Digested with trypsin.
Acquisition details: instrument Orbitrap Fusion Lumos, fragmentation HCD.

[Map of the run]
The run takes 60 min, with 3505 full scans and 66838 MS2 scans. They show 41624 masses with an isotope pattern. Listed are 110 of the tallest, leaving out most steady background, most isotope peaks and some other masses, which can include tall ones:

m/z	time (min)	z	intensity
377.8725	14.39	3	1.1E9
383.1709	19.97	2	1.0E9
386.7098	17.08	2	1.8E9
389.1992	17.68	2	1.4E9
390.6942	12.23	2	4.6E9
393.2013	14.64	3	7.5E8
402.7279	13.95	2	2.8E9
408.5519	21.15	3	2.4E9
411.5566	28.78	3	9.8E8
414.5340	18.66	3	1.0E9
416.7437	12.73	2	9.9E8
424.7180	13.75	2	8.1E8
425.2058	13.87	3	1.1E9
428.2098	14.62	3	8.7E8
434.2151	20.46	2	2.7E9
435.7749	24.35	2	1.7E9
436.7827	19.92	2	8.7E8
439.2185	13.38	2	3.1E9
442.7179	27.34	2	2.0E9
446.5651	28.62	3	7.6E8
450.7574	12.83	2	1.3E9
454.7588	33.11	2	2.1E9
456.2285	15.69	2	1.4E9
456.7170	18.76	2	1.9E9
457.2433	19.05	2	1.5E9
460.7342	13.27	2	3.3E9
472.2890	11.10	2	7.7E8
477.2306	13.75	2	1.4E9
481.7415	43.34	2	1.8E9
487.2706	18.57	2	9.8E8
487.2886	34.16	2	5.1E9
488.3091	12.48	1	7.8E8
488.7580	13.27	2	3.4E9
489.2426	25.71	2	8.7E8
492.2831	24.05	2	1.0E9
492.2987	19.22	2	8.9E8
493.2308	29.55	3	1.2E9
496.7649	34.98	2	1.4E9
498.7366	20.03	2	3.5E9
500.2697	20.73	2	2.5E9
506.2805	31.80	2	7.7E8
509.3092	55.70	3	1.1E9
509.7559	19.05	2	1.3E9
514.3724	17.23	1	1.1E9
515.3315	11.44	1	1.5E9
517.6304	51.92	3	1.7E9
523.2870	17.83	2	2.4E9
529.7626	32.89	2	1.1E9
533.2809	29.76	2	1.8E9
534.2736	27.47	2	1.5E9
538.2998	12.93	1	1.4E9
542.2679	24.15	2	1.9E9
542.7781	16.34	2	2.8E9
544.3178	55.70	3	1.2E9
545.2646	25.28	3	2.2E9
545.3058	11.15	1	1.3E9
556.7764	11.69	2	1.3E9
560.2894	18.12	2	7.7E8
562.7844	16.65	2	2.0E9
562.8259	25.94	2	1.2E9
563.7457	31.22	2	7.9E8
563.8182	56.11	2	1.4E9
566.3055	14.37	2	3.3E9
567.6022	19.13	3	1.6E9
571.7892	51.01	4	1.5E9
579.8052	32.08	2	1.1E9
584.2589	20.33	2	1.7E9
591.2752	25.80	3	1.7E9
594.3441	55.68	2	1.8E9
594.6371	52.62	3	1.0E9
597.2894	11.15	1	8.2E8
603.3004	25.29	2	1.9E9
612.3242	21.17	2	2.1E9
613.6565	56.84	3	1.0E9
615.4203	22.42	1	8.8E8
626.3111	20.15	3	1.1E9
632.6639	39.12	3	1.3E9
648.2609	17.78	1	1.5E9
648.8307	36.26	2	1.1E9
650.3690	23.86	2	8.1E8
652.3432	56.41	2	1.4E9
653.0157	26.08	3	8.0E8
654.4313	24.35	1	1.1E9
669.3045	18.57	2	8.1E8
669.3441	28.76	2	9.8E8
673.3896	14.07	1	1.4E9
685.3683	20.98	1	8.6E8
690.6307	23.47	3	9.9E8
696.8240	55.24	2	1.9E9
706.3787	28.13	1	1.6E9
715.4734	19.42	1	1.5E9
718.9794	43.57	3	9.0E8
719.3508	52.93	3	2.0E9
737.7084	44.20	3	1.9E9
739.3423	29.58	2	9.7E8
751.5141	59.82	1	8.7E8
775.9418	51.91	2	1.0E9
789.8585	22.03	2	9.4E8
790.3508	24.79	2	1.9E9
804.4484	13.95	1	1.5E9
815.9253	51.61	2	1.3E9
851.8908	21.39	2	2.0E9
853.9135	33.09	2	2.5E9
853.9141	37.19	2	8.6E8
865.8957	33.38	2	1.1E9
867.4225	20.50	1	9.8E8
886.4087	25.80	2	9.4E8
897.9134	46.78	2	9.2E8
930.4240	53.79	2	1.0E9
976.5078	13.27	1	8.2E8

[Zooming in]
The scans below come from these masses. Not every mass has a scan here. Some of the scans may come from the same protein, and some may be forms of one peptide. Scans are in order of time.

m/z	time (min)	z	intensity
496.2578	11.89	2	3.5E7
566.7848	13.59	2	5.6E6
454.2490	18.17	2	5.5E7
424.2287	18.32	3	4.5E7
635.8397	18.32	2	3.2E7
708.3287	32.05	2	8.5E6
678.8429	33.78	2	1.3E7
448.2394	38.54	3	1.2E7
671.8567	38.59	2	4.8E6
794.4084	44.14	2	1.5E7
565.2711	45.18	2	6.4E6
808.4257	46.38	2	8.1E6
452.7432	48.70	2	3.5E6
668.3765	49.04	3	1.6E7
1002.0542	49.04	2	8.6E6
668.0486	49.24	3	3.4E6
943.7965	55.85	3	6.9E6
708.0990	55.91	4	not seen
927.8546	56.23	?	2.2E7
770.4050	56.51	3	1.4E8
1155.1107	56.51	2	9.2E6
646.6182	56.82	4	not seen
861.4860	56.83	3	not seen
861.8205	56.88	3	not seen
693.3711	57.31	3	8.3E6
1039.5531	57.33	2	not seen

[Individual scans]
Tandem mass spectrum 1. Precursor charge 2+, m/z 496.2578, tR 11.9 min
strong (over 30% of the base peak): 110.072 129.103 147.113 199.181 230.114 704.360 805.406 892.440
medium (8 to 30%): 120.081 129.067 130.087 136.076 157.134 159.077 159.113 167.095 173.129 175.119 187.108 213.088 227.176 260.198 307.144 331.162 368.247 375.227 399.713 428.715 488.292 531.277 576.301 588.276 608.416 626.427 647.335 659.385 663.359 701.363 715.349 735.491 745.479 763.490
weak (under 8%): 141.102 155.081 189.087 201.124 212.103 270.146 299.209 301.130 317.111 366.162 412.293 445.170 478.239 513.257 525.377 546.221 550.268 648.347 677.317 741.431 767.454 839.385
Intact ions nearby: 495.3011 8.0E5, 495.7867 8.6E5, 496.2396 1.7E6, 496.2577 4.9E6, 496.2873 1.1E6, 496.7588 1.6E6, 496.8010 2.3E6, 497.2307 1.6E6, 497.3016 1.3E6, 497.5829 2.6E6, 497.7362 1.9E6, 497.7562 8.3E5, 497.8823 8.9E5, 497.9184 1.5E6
Ions assigned:
mz,ion
147.113,y1 +K
260.198,y2 +I
375.227,y3 +D
576.301,y5 +SN
647.335,y6 +A
704.360,y7 +G
805.406,y8 +T
892.440,y9 +S
187.108,b2 +VS
129.103,y1-H2O
130.087,y1-NH3
270.146,b3-H2O
159.113,a2
212.103,int. TGA-H2O
230.114,int. TGA
317.111,int. SND
Top hit: VSTGASNDIK (prob. 99%)

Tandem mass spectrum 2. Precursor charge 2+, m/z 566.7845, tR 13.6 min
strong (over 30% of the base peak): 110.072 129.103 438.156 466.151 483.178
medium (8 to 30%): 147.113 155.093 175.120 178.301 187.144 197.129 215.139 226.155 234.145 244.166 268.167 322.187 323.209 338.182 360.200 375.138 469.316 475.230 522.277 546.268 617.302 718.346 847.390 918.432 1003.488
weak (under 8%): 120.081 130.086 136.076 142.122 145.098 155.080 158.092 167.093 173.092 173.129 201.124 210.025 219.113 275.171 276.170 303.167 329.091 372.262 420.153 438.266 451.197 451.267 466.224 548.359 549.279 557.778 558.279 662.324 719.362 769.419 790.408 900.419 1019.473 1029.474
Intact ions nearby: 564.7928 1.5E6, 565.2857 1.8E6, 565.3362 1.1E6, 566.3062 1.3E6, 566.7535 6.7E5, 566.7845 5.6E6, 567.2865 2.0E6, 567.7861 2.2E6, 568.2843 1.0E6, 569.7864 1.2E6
Ions assigned:
mz,ion
175.120,y1 +R
360.200,y3 +AN
475.230,y4 +D
546.268,y5 +A
617.302,y6 +A
718.346,y7 +T
847.390,y8 +E
918.432,y9 +A
1019.473,y10 +T
215.139,b2 +LT
158.092,y1-NH3
900.419,y9-H2O
197.129,b2-H2O
268.167,b3-H2O
187.144,a2
557.778,p-H2O²⁺
558.279,p-NH3²⁺
Top hit: LTAETAADANR (prob. 99%)

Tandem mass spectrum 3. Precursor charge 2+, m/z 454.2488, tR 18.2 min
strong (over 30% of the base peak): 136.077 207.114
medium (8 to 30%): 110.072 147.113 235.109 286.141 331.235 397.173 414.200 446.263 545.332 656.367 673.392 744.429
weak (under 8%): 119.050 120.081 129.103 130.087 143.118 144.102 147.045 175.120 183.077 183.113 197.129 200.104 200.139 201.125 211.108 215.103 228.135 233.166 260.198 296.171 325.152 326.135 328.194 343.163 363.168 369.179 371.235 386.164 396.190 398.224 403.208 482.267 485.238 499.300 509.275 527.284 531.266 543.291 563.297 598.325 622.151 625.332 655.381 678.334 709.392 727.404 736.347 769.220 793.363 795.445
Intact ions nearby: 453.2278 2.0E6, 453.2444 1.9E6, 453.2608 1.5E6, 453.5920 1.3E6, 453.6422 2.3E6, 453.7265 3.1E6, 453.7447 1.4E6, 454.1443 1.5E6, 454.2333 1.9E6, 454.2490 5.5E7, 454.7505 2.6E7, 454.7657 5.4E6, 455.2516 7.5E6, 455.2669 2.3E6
Ions assigned:
mz,ion
147.113,y1 +K
260.198,y2 +I
331.235,y3 +A
446.263,y4 +D
545.332,y5 +V
673.392,y6 +Q
744.429,y7 +A
235.109,b2 +YA
363.168,b3 +Q
129.103,y1-H2O
130.087,y1-NH3
655.381,y6-H2O
656.367,y6-NH3
328.194,y6-H2O²⁺
727.404,y7-NH3
207.114,a2
200.104,int. AQ
200.139,int. QV-CO
215.103,int. VD
228.135,int. QV
286.141,int. VDA
343.163,int. QVD
414.200,int. AQVD
136.077,imm. Y
Top hit: YAQVDAIK (prob. 99%)

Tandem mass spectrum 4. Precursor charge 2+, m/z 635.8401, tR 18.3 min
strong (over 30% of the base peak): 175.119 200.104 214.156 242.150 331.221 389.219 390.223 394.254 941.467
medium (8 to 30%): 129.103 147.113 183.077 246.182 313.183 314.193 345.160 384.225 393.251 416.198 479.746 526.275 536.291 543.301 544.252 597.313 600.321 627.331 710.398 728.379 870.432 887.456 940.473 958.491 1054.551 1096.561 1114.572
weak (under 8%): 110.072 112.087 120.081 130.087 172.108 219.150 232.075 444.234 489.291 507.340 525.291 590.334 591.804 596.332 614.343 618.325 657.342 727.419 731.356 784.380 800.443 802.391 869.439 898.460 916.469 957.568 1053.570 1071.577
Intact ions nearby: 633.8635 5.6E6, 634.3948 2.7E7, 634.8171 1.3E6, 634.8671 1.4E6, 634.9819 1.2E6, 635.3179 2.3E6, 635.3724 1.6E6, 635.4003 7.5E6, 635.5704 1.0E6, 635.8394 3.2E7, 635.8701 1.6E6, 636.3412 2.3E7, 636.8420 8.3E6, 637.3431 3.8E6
Ions assigned:
mz,ion
175.119,y1 +R
331.221,y2 +R
543.301,y4 +PD
614.343,y5 +A
727.419,y6 +L
887.456,y7 +C[Carbamidomethyl]
444.234,y7²⁺
958.491,y8 +A
479.746,y8²⁺
1071.577,y9 +I
536.291,y9²⁺
600.321,y10²⁺ +Q
200.104,b2 +AQ
384.225,b4 +IA
544.252,b5 +C[Carbamidomethyl]
657.342,b6 +L
728.379,b7 +A
1096.561,b10 +PDR
314.193,y2-NH3
525.291,y4-H2O
526.275,y4-NH3
596.332,y5-H2O
597.313,y5-NH3
710.398,y6-NH3
869.439,y7-H2O
870.432,y7-NH3
941.467,y8-NH3
1053.570,y9-H2O
1054.551,y9-NH3
591.804,y10-NH3²⁺
183.077,b2-NH3
172.108,a2
627.331,p-NH3²⁺
214.156,int. QI-CO
232.075,int. AC[Carbamidomethyl]
242.150,int. QI
345.160,int. IAC[Carbamidomethyl]
416.198,int. AC[Carbamidomethyl]LA
112.087,imm. R-NH3
Top hit: AQIAC[Carbamidomethyl]LAPDRR (prob. 99%)

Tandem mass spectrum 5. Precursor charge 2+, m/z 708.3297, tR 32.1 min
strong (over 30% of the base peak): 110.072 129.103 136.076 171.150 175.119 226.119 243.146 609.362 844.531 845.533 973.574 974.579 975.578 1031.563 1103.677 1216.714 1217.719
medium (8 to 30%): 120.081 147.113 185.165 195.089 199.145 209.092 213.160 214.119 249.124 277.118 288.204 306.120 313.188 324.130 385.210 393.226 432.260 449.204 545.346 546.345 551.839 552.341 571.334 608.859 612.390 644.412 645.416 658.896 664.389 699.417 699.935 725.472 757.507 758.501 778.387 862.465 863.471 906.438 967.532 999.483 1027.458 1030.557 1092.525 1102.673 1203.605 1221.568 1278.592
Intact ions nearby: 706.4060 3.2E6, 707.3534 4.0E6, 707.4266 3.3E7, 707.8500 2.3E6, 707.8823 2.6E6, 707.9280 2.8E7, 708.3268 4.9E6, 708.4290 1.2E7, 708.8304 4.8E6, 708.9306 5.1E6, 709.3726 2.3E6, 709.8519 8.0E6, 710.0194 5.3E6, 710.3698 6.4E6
Ions assigned:
mz,ion
175.119,y1 +R
393.226,y3 +AF
778.387,y7
906.438,y8 +Q
1092.525,y9 +W
1221.568,y10 +E
1278.592,y11 +G
195.089,b2 +HG
324.130,b3 +E
306.120,b3-H2O
110.072,imm. H
120.081,imm. F
Top hit: HGEWQQAADAFR (prob. 99%)
Probably mixed in: VVNKESLVISGLR [z=2] - b2 199.145, y2 288.204, b3 313.188, y4 432.260, y6 644.412, y8 844.531, y9 973.574

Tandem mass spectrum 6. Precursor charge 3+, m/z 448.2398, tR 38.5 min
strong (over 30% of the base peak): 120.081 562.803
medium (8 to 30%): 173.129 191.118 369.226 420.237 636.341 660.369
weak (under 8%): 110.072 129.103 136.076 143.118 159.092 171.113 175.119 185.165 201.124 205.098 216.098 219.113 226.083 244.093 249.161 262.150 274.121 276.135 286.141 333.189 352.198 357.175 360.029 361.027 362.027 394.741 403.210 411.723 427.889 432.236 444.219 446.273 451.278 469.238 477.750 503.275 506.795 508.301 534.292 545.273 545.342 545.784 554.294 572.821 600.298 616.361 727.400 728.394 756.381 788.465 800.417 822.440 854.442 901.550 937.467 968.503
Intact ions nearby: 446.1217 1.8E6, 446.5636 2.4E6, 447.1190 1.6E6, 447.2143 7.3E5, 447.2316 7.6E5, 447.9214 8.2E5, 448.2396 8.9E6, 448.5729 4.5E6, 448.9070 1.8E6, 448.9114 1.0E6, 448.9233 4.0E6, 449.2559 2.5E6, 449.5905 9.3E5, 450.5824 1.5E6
Ions assigned:
mz,ion
175.119,y1 +R
369.226,y3 +PP
420.237,y6²⁺ +WQR
477.750,y7²⁺ +D
534.292,y8²⁺ +L
562.803,y9²⁺ +G
636.341,y10²⁺ +F
219.113,b2 +AF
276.135,b3 +G
352.198,y3-NH3
508.301,y4-NH3
822.440,y6-NH3
411.723,y6-NH3²⁺
937.467,y7-NH3
469.238,y7-NH3²⁺
554.294,y9-NH3²⁺
191.118,a2
143.118,int. GL-CO
171.113,int. GL
205.098,int. FG
286.141,int. GLD
120.081,imm. F
159.092,imm. W
Top hit: AFGLDWQRPPR (prob. 99%)

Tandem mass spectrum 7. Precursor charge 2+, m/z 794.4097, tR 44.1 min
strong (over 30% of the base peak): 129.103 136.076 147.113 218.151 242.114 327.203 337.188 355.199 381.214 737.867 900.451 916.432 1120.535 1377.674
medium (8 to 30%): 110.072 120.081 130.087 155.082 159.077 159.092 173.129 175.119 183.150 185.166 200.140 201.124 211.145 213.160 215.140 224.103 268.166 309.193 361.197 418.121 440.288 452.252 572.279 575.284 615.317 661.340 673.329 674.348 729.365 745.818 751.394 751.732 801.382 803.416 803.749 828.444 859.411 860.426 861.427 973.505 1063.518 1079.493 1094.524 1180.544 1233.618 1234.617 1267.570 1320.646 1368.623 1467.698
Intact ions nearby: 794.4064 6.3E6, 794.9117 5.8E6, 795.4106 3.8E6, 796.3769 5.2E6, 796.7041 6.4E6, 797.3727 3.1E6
Ions assigned:
mz,ion
147.113,y1 +K
218.151,y2 +A
381.214,y3 +Y
452.252,y4 +A
615.317,y5 +Y
801.382,y6 +E[Carbamidomethyl]
900.451,y7 +V
1063.518,y8 +Y
1120.535,y9 +G
1233.618,y10 +I
1320.646,y11 +S
1377.674,y12 +G
737.867,y13²⁺ +P
211.145,b2 +LP
268.166,b3 +G
355.199,b4 +S
973.505,b9
129.103,y1-H2O
130.087,y1-NH3
200.140,y2-H2O
201.124,y2-NH3
337.188,b4-H2O
183.150,a2
327.203,a4
155.082,int. PG
224.103,int. PGS-H2O
242.114,int. PGS
575.284,int. PGSIGY
136.076,imm. Y
1234.617,y10+i
Top hit: LPGSIGYVE[Carbamidomethyl]YAYAK (prob. 90%)

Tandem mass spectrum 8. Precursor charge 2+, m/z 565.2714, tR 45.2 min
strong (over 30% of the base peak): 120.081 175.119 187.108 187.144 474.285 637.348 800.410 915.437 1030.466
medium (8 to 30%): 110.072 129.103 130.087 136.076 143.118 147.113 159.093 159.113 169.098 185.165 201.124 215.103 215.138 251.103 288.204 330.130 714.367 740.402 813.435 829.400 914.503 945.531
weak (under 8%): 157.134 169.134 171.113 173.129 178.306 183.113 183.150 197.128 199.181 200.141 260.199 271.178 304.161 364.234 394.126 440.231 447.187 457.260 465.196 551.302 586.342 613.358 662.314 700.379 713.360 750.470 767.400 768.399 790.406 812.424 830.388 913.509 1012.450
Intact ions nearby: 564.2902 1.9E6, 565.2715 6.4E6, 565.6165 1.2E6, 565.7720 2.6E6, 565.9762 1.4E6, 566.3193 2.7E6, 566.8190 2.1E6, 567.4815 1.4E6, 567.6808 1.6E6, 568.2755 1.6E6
Ions assigned:
mz,ion
175.119,y1 +R
288.204,y2 +L
474.285,y3 +W
637.348,y4 +Y
800.410,y5 +Y
915.437,y6 +D
1030.466,y7 +D
215.103,b2 +VD
330.130,b3 +D
271.178,y2-NH3
457.260,y3-NH3
1012.450,y7-H2O
187.108,a2
394.126,int. DDY
136.076,imm. Y
159.093,imm. W
Top hit: VDDYYWLR (prob. 99%)

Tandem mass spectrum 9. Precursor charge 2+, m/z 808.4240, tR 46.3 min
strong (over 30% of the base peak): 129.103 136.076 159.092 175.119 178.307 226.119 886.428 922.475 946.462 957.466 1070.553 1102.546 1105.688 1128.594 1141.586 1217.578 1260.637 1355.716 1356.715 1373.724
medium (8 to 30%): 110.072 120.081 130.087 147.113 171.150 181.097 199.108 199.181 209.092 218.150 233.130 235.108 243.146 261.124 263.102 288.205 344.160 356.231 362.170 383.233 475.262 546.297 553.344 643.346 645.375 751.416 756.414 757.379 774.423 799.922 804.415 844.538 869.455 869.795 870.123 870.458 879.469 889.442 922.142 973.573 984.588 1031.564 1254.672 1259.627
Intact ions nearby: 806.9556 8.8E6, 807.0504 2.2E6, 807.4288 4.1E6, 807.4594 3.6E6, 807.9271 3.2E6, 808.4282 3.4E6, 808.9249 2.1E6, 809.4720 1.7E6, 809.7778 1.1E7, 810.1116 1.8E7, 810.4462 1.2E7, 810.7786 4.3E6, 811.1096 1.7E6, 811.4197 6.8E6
Ions assigned: no assignments
Top hit: no confident match

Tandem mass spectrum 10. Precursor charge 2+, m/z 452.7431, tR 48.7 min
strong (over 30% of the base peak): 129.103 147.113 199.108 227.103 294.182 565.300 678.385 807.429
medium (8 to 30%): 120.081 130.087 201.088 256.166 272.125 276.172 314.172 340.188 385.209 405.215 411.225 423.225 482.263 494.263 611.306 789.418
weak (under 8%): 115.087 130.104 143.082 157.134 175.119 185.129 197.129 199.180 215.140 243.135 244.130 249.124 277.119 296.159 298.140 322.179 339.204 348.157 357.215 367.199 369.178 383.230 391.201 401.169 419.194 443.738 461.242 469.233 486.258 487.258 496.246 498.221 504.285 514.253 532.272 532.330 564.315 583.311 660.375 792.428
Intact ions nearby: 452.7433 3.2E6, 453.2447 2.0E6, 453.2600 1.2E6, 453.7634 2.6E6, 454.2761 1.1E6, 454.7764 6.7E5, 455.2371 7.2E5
Ions assigned:
mz,ion
147.113,y1 +K
294.182,y2 +F
423.225,y3 +E
494.263,y4 +A
565.300,y5 +A
678.385,y6 +L
807.429,y7 +E
227.103,b2 +PE
340.188,b3 +L
411.225,b4 +A
482.263,b5 +A
611.306,b6 +E
129.103,y1-H2O
130.087,y1-NH3
276.172,y2-H2O
405.215,y3-H2O
660.375,y6-H2O
789.418,y7-H2O
322.179,b3-H2O
199.108,a2
383.230,a4
583.311,a6
443.738,p-H2O²⁺
115.087,int. AA-CO
143.082,int. AA
157.134,int. LA-CO
185.129,int. LA
201.088,int. AE
215.140,int. EL-CO
243.135,int. EL
249.124,int. EF-CO
256.166,int. LAA
272.125,int. AAE
277.119,int. EF
296.159,int. ELA-H2O
314.172,int. ELA
348.157,int. AEF
385.209,int. ELAA
419.194,int. AAEF
120.081,imm. F
130.104,y1-H2O+i
Top hit: PELAAEFK (prob. 99%)

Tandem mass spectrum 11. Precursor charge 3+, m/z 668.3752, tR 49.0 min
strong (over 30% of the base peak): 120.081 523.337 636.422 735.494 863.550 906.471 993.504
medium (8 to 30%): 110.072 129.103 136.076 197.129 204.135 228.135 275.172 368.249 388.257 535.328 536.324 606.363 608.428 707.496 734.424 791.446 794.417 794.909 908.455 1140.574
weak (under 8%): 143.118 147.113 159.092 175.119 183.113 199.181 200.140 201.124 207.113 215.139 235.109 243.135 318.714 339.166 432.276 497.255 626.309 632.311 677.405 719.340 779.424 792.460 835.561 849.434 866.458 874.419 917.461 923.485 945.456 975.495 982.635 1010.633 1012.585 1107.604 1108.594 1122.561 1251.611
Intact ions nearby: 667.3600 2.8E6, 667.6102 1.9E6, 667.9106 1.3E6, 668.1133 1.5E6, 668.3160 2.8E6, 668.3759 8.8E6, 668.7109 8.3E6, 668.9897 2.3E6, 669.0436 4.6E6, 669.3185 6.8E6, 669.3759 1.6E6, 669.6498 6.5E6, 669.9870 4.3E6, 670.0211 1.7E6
Ions assigned:
mz,ion
147.113,y1 +K
204.135,y2 +G
275.172,y3 +A
388.257,y4 +I
535.328,y5 +F
606.363,y6 +A
677.405,y7 +A
734.424,y8 +G
791.446,y9 +G
906.471,y10 +N[Deamidated]
993.504,y11 +S
497.255,y11²⁺
1140.574,y12 +F
523.337,b5
636.422,b6 +I
318.714,b6²⁺
735.494,b7 +V
368.249,b7²⁺
863.550,b8 +Q
432.276,b8²⁺
129.103,y1-H2O
975.495,y11-H2O
1122.561,y12-H2O
1251.611,y13-NH3
626.309,y13-NH3²⁺
608.428,a6
707.496,a7
197.129,int. PV
200.140,int. VQ-CO
207.113,int. FS-CO
228.135,int. VQ
235.109,int. FS
120.081,imm. F
Top hit: VRAPVIVQFSN[Deamidated]GGAAFIAGK (prob. 99%)

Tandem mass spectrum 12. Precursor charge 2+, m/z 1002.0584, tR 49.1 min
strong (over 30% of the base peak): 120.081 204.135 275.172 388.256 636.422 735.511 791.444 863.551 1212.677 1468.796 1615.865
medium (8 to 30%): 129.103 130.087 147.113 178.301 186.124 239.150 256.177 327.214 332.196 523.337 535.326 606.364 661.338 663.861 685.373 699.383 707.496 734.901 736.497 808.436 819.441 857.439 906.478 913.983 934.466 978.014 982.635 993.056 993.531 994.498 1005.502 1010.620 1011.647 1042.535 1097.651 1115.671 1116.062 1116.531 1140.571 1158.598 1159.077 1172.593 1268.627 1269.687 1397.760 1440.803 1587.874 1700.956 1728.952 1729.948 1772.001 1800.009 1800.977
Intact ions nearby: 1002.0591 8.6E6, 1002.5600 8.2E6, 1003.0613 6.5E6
Same neutral mass as scan 11, in a different charge state and at about the same time. Shared peaks include scan 11's y2, y3, y4, y5, y6, y9, y10 and y12.
Ions assigned:
mz,ion
147.113,y1 +K
204.135,y2 +G
275.172,y3 +A
388.256,y4 +I
535.326,y5 +F
606.364,y6 +A
791.444,y9 +GGA
906.478,y10 +N[Deamidated]
1140.571,y12 +FS
1268.627,y13 +Q
256.177,b2 +VR
327.214,b3 +A
523.337,b5 +PV
636.422,b6 +I
863.551,b8 +VQ
1010.620,b9 +F
1097.651,b10 +S
1212.677,b11 +N[Deamidated]
663.861,b13²⁺ +GG
1397.760,b14 +A
699.383,b14²⁺
1468.796,b15 +A
734.901,b15²⁺
1615.865,b16 +F
808.436,b16²⁺
1728.952,b17 +I
129.103,y1-H2O
130.087,y1-NH3
186.124,y2-H2O
1729.948,y18-H2O
239.150,b2-NH3
1440.803,a15
1587.874,a16
1700.956,a17
993.056,p-H2O²⁺
332.196,int. AFI
120.081,imm. F
Top hit: VRAPVIVQFSN[Deamidated]GGAAFIAGK (prob. 99%)

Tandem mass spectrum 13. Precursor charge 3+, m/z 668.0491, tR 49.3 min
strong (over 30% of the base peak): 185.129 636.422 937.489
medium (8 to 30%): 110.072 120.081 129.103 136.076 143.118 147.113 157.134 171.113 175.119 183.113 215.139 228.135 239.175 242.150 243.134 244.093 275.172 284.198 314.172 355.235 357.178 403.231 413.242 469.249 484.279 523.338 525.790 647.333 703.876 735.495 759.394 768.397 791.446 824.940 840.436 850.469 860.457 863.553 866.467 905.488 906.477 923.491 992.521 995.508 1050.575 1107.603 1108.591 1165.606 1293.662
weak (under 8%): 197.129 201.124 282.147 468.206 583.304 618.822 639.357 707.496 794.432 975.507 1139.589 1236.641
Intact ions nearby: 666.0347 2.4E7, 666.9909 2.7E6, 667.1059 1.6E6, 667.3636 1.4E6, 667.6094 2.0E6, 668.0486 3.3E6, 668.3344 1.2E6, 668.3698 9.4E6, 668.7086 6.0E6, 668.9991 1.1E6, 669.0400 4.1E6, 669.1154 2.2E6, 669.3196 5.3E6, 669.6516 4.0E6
Against scan 12, the neutral mass is about 0.98 Da lighter. Recurring here: that scan's b5, b6, b8, y1, y3 and y9. Moved by the same mass: that scan's y10 to 905.488, y12 to 1139.589.
Ions assigned:
mz,ion
147.113,y1 +K
275.172,y3 +AG
791.446,y9
905.488,y10 +N
992.521,y11 +S
1139.589,y12 +F
523.338,b5
636.422,b6 +I
735.495,b7 +V
863.553,b8 +Q
129.103,y1-H2O
120.081,b2-NH3²⁺
707.496,a7
Top hit: VRAPVIVQFSNGGAAFIAGK (prob. 90%)

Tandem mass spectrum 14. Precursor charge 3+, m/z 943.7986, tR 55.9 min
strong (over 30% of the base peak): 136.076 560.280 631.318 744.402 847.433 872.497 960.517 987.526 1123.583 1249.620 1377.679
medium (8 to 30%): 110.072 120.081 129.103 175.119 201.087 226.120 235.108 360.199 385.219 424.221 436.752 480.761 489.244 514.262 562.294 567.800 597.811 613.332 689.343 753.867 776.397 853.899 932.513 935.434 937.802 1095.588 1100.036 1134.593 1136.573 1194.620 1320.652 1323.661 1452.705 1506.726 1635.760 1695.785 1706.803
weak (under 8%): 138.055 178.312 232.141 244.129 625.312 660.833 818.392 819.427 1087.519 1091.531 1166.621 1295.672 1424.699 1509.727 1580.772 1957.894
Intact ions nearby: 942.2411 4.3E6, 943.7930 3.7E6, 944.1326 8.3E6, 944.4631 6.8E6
Ions assigned:
mz,ion
175.119,y1 +R
232.141,y2 +G
360.199,y3 +Q
489.244,y4 +E
560.280,y5 +A
631.318,y6 +A
744.402,y7 +L
872.497,y8 +K
436.752,y8²⁺
987.526,y9 +D
1134.593,y10 +F
567.800,y10²⁺
1249.620,y11 +D
625.312,y11²⁺
1320.652,y12 +A
660.833,y12²⁺
1377.679,y13 +G
689.343,y13²⁺
1506.726,y14 +E
753.867,y14²⁺
1635.760,y15 +E
818.392,y15²⁺
1706.803,y16 +A
853.899,y16²⁺
935.434,y17²⁺ +Y
385.219,b3 +RLD
514.262,b4 +E
613.332,b5 +V
776.397,b6 +Y
847.433,b7 +A
424.221,b7²⁺
960.517,b8 +L
480.761,b8²⁺
1123.583,b9 +Y
562.294,b9²⁺
1194.620,b10 +A
597.811,b10²⁺
1323.661,b11 +E
1452.705,b12 +E
1509.727,b13 +G
1580.772,b14 +A
1695.785,b15 +D
1957.894,b17 +FD
1100.036,b19²⁺ +KL
1091.531,b19-NH3²⁺
1095.588,a9
1166.621,a10
1295.672,a11
937.802,p-H2O³⁺
201.087,int. AE
235.108,int. YA
244.129,int. DK
120.081,imm. F
136.076,imm. Y
Top hit: RLDEVYALYAEEGADFDKLAAEQGR (prob. 99%)

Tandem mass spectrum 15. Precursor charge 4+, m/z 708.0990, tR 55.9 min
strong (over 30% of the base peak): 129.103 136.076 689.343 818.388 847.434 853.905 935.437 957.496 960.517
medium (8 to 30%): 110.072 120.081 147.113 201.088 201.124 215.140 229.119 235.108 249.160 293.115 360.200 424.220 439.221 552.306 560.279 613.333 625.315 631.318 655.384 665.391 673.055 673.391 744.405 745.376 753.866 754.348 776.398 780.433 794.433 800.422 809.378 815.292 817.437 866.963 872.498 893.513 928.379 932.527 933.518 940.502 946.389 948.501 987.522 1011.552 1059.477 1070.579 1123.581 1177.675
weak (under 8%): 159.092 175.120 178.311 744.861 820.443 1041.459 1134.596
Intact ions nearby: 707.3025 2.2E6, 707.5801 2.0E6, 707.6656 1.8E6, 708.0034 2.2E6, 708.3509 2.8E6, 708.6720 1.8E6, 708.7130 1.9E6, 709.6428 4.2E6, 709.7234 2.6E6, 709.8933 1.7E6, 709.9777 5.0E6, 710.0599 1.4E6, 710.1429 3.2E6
Same neutral mass as scan 14, at another charge and at about the same time. Shared peaks include scan 14's y9, y10, y11²⁺, y13²⁺, y14²⁺, y15²⁺, y16²⁺ and y17²⁺.
Ions assigned:
mz,ion
175.120,y1 +R
360.200,y3 +QG
560.279,y5 +AE
631.318,y6 +A
744.405,y7 +L
872.498,y8 +K
987.522,y9 +D
1134.596,y10 +F
625.315,y11²⁺ +D
689.343,y13²⁺ +GA
753.866,y14²⁺ +E
818.388,y15²⁺ +E
853.905,y16²⁺ +A
935.437,y17²⁺ +Y
613.333,b5
776.398,b6 +Y
847.434,b7 +A
424.220,b7²⁺
960.517,b8 +L
1123.581,b9 +Y
744.861,y14-H2O²⁺
809.378,y15-H2O²⁺
932.527,a8
201.088,int. AE
201.124,int. LD-CO
229.119,int. LD
235.108,int. YA
120.081,imm. F
136.076,imm. Y
Top hit: RLDEVYALYAEEGADFDKLAAEQGR (prob. 99%)

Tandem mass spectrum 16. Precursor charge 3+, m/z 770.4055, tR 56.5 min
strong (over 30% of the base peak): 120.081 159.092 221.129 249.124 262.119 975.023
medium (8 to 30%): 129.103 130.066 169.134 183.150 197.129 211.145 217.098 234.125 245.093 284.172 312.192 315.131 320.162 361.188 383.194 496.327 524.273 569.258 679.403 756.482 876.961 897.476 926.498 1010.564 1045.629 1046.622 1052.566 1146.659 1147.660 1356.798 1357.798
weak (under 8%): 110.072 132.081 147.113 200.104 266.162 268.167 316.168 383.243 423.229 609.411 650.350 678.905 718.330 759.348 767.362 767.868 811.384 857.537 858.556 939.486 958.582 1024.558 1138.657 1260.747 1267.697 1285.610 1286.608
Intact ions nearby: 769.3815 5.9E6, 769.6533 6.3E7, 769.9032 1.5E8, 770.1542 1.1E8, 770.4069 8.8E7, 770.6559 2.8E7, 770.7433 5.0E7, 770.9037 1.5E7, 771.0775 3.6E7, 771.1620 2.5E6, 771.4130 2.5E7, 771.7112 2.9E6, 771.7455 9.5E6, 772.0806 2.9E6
Ions assigned: no assignments
Top hit: not identified

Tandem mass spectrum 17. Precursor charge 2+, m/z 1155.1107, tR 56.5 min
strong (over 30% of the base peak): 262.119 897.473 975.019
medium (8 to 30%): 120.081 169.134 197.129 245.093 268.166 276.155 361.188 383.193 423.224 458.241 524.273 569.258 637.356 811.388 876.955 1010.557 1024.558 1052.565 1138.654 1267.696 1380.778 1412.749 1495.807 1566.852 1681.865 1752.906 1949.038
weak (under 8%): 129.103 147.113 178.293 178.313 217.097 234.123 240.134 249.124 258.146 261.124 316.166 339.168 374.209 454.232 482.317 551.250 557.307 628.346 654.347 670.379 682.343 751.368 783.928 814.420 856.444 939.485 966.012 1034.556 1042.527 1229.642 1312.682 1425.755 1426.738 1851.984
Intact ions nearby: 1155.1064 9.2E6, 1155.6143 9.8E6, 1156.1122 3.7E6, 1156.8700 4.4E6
Ions assigned: no assignments
Top hit: not identified

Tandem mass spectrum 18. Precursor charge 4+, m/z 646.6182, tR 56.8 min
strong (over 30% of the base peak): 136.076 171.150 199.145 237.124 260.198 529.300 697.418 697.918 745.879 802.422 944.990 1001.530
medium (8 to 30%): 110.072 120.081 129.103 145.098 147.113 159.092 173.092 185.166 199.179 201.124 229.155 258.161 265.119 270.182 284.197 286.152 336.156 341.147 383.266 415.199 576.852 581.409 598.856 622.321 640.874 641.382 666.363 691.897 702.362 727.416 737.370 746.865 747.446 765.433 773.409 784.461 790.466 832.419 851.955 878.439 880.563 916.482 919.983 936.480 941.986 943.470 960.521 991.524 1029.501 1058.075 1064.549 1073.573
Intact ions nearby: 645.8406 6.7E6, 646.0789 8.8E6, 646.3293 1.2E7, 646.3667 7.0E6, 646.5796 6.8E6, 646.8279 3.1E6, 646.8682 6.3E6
Ions assigned:
mz,ion
147.113,y1 +K
832.419,y7
960.521,y8 +K
702.362,y12²⁺
745.879,y13²⁺ +S
802.422,y14²⁺ +I
851.955,y15²⁺ +V
916.482,y16²⁺ +E
944.990,y17²⁺ +G
1001.530,y18²⁺ +L
1058.075,y19²⁺ +L
199.145,b2 +VV
581.409,b6
129.103,y1-H2O
229.155,y2-NH3
737.370,y13-NH3²⁺
936.480,y17-NH3²⁺
171.150,a2
270.182,int. VGL
284.197,int. GLL
383.266,int. VGLL
Top hit: VVVGLLLGEVISTNDLKADEDRVK via the M+1 peak (prob. 99%)

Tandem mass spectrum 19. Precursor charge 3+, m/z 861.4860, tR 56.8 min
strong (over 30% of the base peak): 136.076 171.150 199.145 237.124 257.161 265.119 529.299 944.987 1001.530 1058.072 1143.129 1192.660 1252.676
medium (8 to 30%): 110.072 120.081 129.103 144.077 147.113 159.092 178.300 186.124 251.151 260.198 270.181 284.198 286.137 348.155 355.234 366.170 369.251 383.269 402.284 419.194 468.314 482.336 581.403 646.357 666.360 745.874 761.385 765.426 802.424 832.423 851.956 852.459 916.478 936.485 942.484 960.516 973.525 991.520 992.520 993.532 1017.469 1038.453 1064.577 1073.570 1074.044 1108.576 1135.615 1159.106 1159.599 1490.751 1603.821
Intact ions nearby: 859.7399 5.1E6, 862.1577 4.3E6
Ions assigned:
mz,ion
147.113,y1 +K
402.284,y3 +RV
646.357,y5 +ED
761.385,y6 +D
832.423,y7 +A
960.516,y8 +K
1490.751,y13
745.874,y13²⁺
1603.821,y14 +I
802.424,y14²⁺
851.956,y15²⁺ +V
916.478,y16²⁺ +E
944.987,y17²⁺ +G
1001.530,y18²⁺ +L
1058.072,y19²⁺ +L
1143.129,y21²⁺ +GL
1192.660,y22²⁺ +V
199.145,b2 +VV
355.234,b4 +VG
581.403,b6 +LL
129.103,y1-H2O
992.520,y18-H2O²⁺
171.150,a2
270.181,int. VGL
284.198,int. GLL
369.251,int. VVGL
383.269,int. VGLL
852.459,y15²⁺+i
Top hit: VVVGLLLGEVISTNDLKADEDRVK (prob. 99%)
Probably mixed in: TYTAYVDLEKDFAAEVVHPGDLK [z=3] - y2 260.198, b2 265.119, b3 366.170, y5 529.299, y6 666.360, y7 765.426, y10 1064.577, y11 1135.615

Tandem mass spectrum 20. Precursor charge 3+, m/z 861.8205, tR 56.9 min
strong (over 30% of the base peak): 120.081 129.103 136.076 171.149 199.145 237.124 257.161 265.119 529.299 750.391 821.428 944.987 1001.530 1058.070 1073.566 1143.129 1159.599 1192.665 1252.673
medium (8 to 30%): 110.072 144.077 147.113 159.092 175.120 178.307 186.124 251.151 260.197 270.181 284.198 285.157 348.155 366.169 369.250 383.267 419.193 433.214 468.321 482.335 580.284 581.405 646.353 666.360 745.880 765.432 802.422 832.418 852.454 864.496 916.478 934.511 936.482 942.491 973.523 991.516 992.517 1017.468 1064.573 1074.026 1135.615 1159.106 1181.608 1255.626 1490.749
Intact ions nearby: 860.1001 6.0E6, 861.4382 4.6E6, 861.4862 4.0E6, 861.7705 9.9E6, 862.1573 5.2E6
Ions assigned:
mz,ion
147.113,y1 +K
646.353,y5
832.418,y7 +AD
1490.749,y13
745.880,y13²⁺
802.422,y14²⁺ +I
916.478,y16²⁺ +EV
944.987,y17²⁺ +G
1001.530,y18²⁺ +L
1058.070,y19²⁺ +L
1143.129,y21²⁺ +GL
1192.665,y22²⁺ +V
199.145,b2 +VV
468.321,b5 +VGL
581.405,b6 +L
129.103,y1-H2O
936.482,y17-NH3²⁺
992.517,y18-H2O²⁺
171.149,a2
270.181,int. VGL
284.198,int. GLL
369.250,int. VVGL
383.267,int. VGLL
Top hit: VVVGLLLGEVISTNDLKADEDRVK via the M+1 peak (prob. 90%)

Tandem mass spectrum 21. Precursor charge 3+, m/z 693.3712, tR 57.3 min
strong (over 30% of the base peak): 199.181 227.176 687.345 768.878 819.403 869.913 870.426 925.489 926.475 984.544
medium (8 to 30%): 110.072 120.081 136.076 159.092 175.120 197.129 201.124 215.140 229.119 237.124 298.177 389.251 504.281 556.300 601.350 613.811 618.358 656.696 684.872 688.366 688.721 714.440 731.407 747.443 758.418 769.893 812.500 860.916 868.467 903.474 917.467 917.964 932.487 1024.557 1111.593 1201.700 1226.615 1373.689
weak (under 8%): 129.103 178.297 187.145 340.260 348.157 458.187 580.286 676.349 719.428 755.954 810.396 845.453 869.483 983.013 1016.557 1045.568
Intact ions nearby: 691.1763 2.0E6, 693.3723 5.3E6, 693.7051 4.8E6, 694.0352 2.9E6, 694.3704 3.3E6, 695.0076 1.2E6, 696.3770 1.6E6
Ions assigned:
mz,ion
175.120,y1 +R
389.251,y3 +TL
504.281,y4 +D
731.407,y6 +NL
868.467,y7 +H
925.489,y8 +G
1024.557,y9 +V
1111.593,y10 +S
556.300,y10²⁺
1226.615,y11 +D
613.811,y11²⁺
1373.689,y12 +F
687.345,y12²⁺
768.878,y13²⁺ +Y
819.403,y14²⁺ +T
580.286,y15³⁺ +T
926.475,y16²⁺ +L
983.013,y17²⁺ +L
227.176,b2 +LL
340.260,b3 +L
810.396,y14-H2O²⁺
860.916,y15-H2O²⁺
917.467,y16-H2O²⁺
917.964,y16-NH3²⁺
199.181,a2
187.145,int. LT-CO
197.129,int. LT-H2O
201.124,int. LD-CO
215.140,int. LT
229.119,int. LD
110.072,imm. H
120.081,imm. F
136.076,imm. Y
Top hit: LLLTTYFDSVGHNLDTLR (prob. 99%)

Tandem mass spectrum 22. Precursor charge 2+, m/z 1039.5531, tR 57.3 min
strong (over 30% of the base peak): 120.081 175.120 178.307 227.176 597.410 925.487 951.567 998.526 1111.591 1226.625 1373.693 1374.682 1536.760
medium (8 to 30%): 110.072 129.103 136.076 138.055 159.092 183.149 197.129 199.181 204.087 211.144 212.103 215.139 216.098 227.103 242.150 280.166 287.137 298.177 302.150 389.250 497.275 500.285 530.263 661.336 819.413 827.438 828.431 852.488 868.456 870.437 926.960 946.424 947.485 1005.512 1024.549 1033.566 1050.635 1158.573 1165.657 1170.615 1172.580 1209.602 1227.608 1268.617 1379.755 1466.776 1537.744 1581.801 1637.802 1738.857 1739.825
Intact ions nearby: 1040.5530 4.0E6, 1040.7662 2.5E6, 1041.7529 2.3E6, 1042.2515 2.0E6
The same neutral mass as scan 21, at another charge and at about the same time. Recurring here: scan 21's y3, y7, y8, y9, y10, y11, y12 and y14²⁺.
Ions assigned:
mz,ion
175.120,y1 +R
389.250,y3 +TL
868.456,y7
925.487,y8 +G
1024.549,y9 +V
1111.591,y10 +S
1226.625,y11 +D
1373.693,y12 +F
1536.760,y13 +Y
1637.802,y14 +T
819.413,y14²⁺
1738.857,y15 +T
227.176,b2 +LL
852.488,b7
1209.602,y11-NH3
199.181,a2
110.072,imm. H
120.081,imm. F
136.076,imm. Y
Top hit: LLLTTYFDSVGHNLDTLR (prob. 99%)

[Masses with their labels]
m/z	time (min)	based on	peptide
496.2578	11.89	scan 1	VSTGASNDIK
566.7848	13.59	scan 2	LTAETAADANR
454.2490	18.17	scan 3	YAQVDAIK
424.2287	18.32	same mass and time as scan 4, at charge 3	AQIAC[Carbamidomethyl]LAPDRR
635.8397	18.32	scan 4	AQIAC[Carbamidomethyl]LAPDRR
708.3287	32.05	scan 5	HGEWQQAADAFR
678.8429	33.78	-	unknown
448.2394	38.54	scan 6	AFGLDWQRPPR
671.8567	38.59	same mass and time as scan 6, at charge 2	AFGLDWQRPPR
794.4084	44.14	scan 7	LPGSIGYVE[Carbamidomethyl]YAYAK
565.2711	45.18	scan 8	VDDYYWLR
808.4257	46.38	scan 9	unknown
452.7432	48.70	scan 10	PELAAEFK
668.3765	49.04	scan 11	VRAPVIVQFSN[Deamidated]GGAAFIAGK
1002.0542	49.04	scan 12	VRAPVIVQFSN[Deamidated]GGAAFIAGK
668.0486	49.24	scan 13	VRAPVIVQFSNGGAAFIAGK
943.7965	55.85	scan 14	RLDEVYALYAEEGADFDKLAAEQGR
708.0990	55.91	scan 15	RLDEVYALYAEEGADFDKLAAEQGR
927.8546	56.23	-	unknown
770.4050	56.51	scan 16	unknown
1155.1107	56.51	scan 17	unknown
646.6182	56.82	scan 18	VVVGLLLGEVISTNDLKADEDRVK via the M+1 peak
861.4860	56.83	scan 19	VVVGLLLGEVISTNDLKADEDRVK
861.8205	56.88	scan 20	VVVGLLLGEVISTNDLKADEDRVK via the M+1 peak
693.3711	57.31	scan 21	LLLTTYFDSVGHNLDTLR
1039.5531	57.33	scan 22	LLLTTYFDSVGHNLDTLR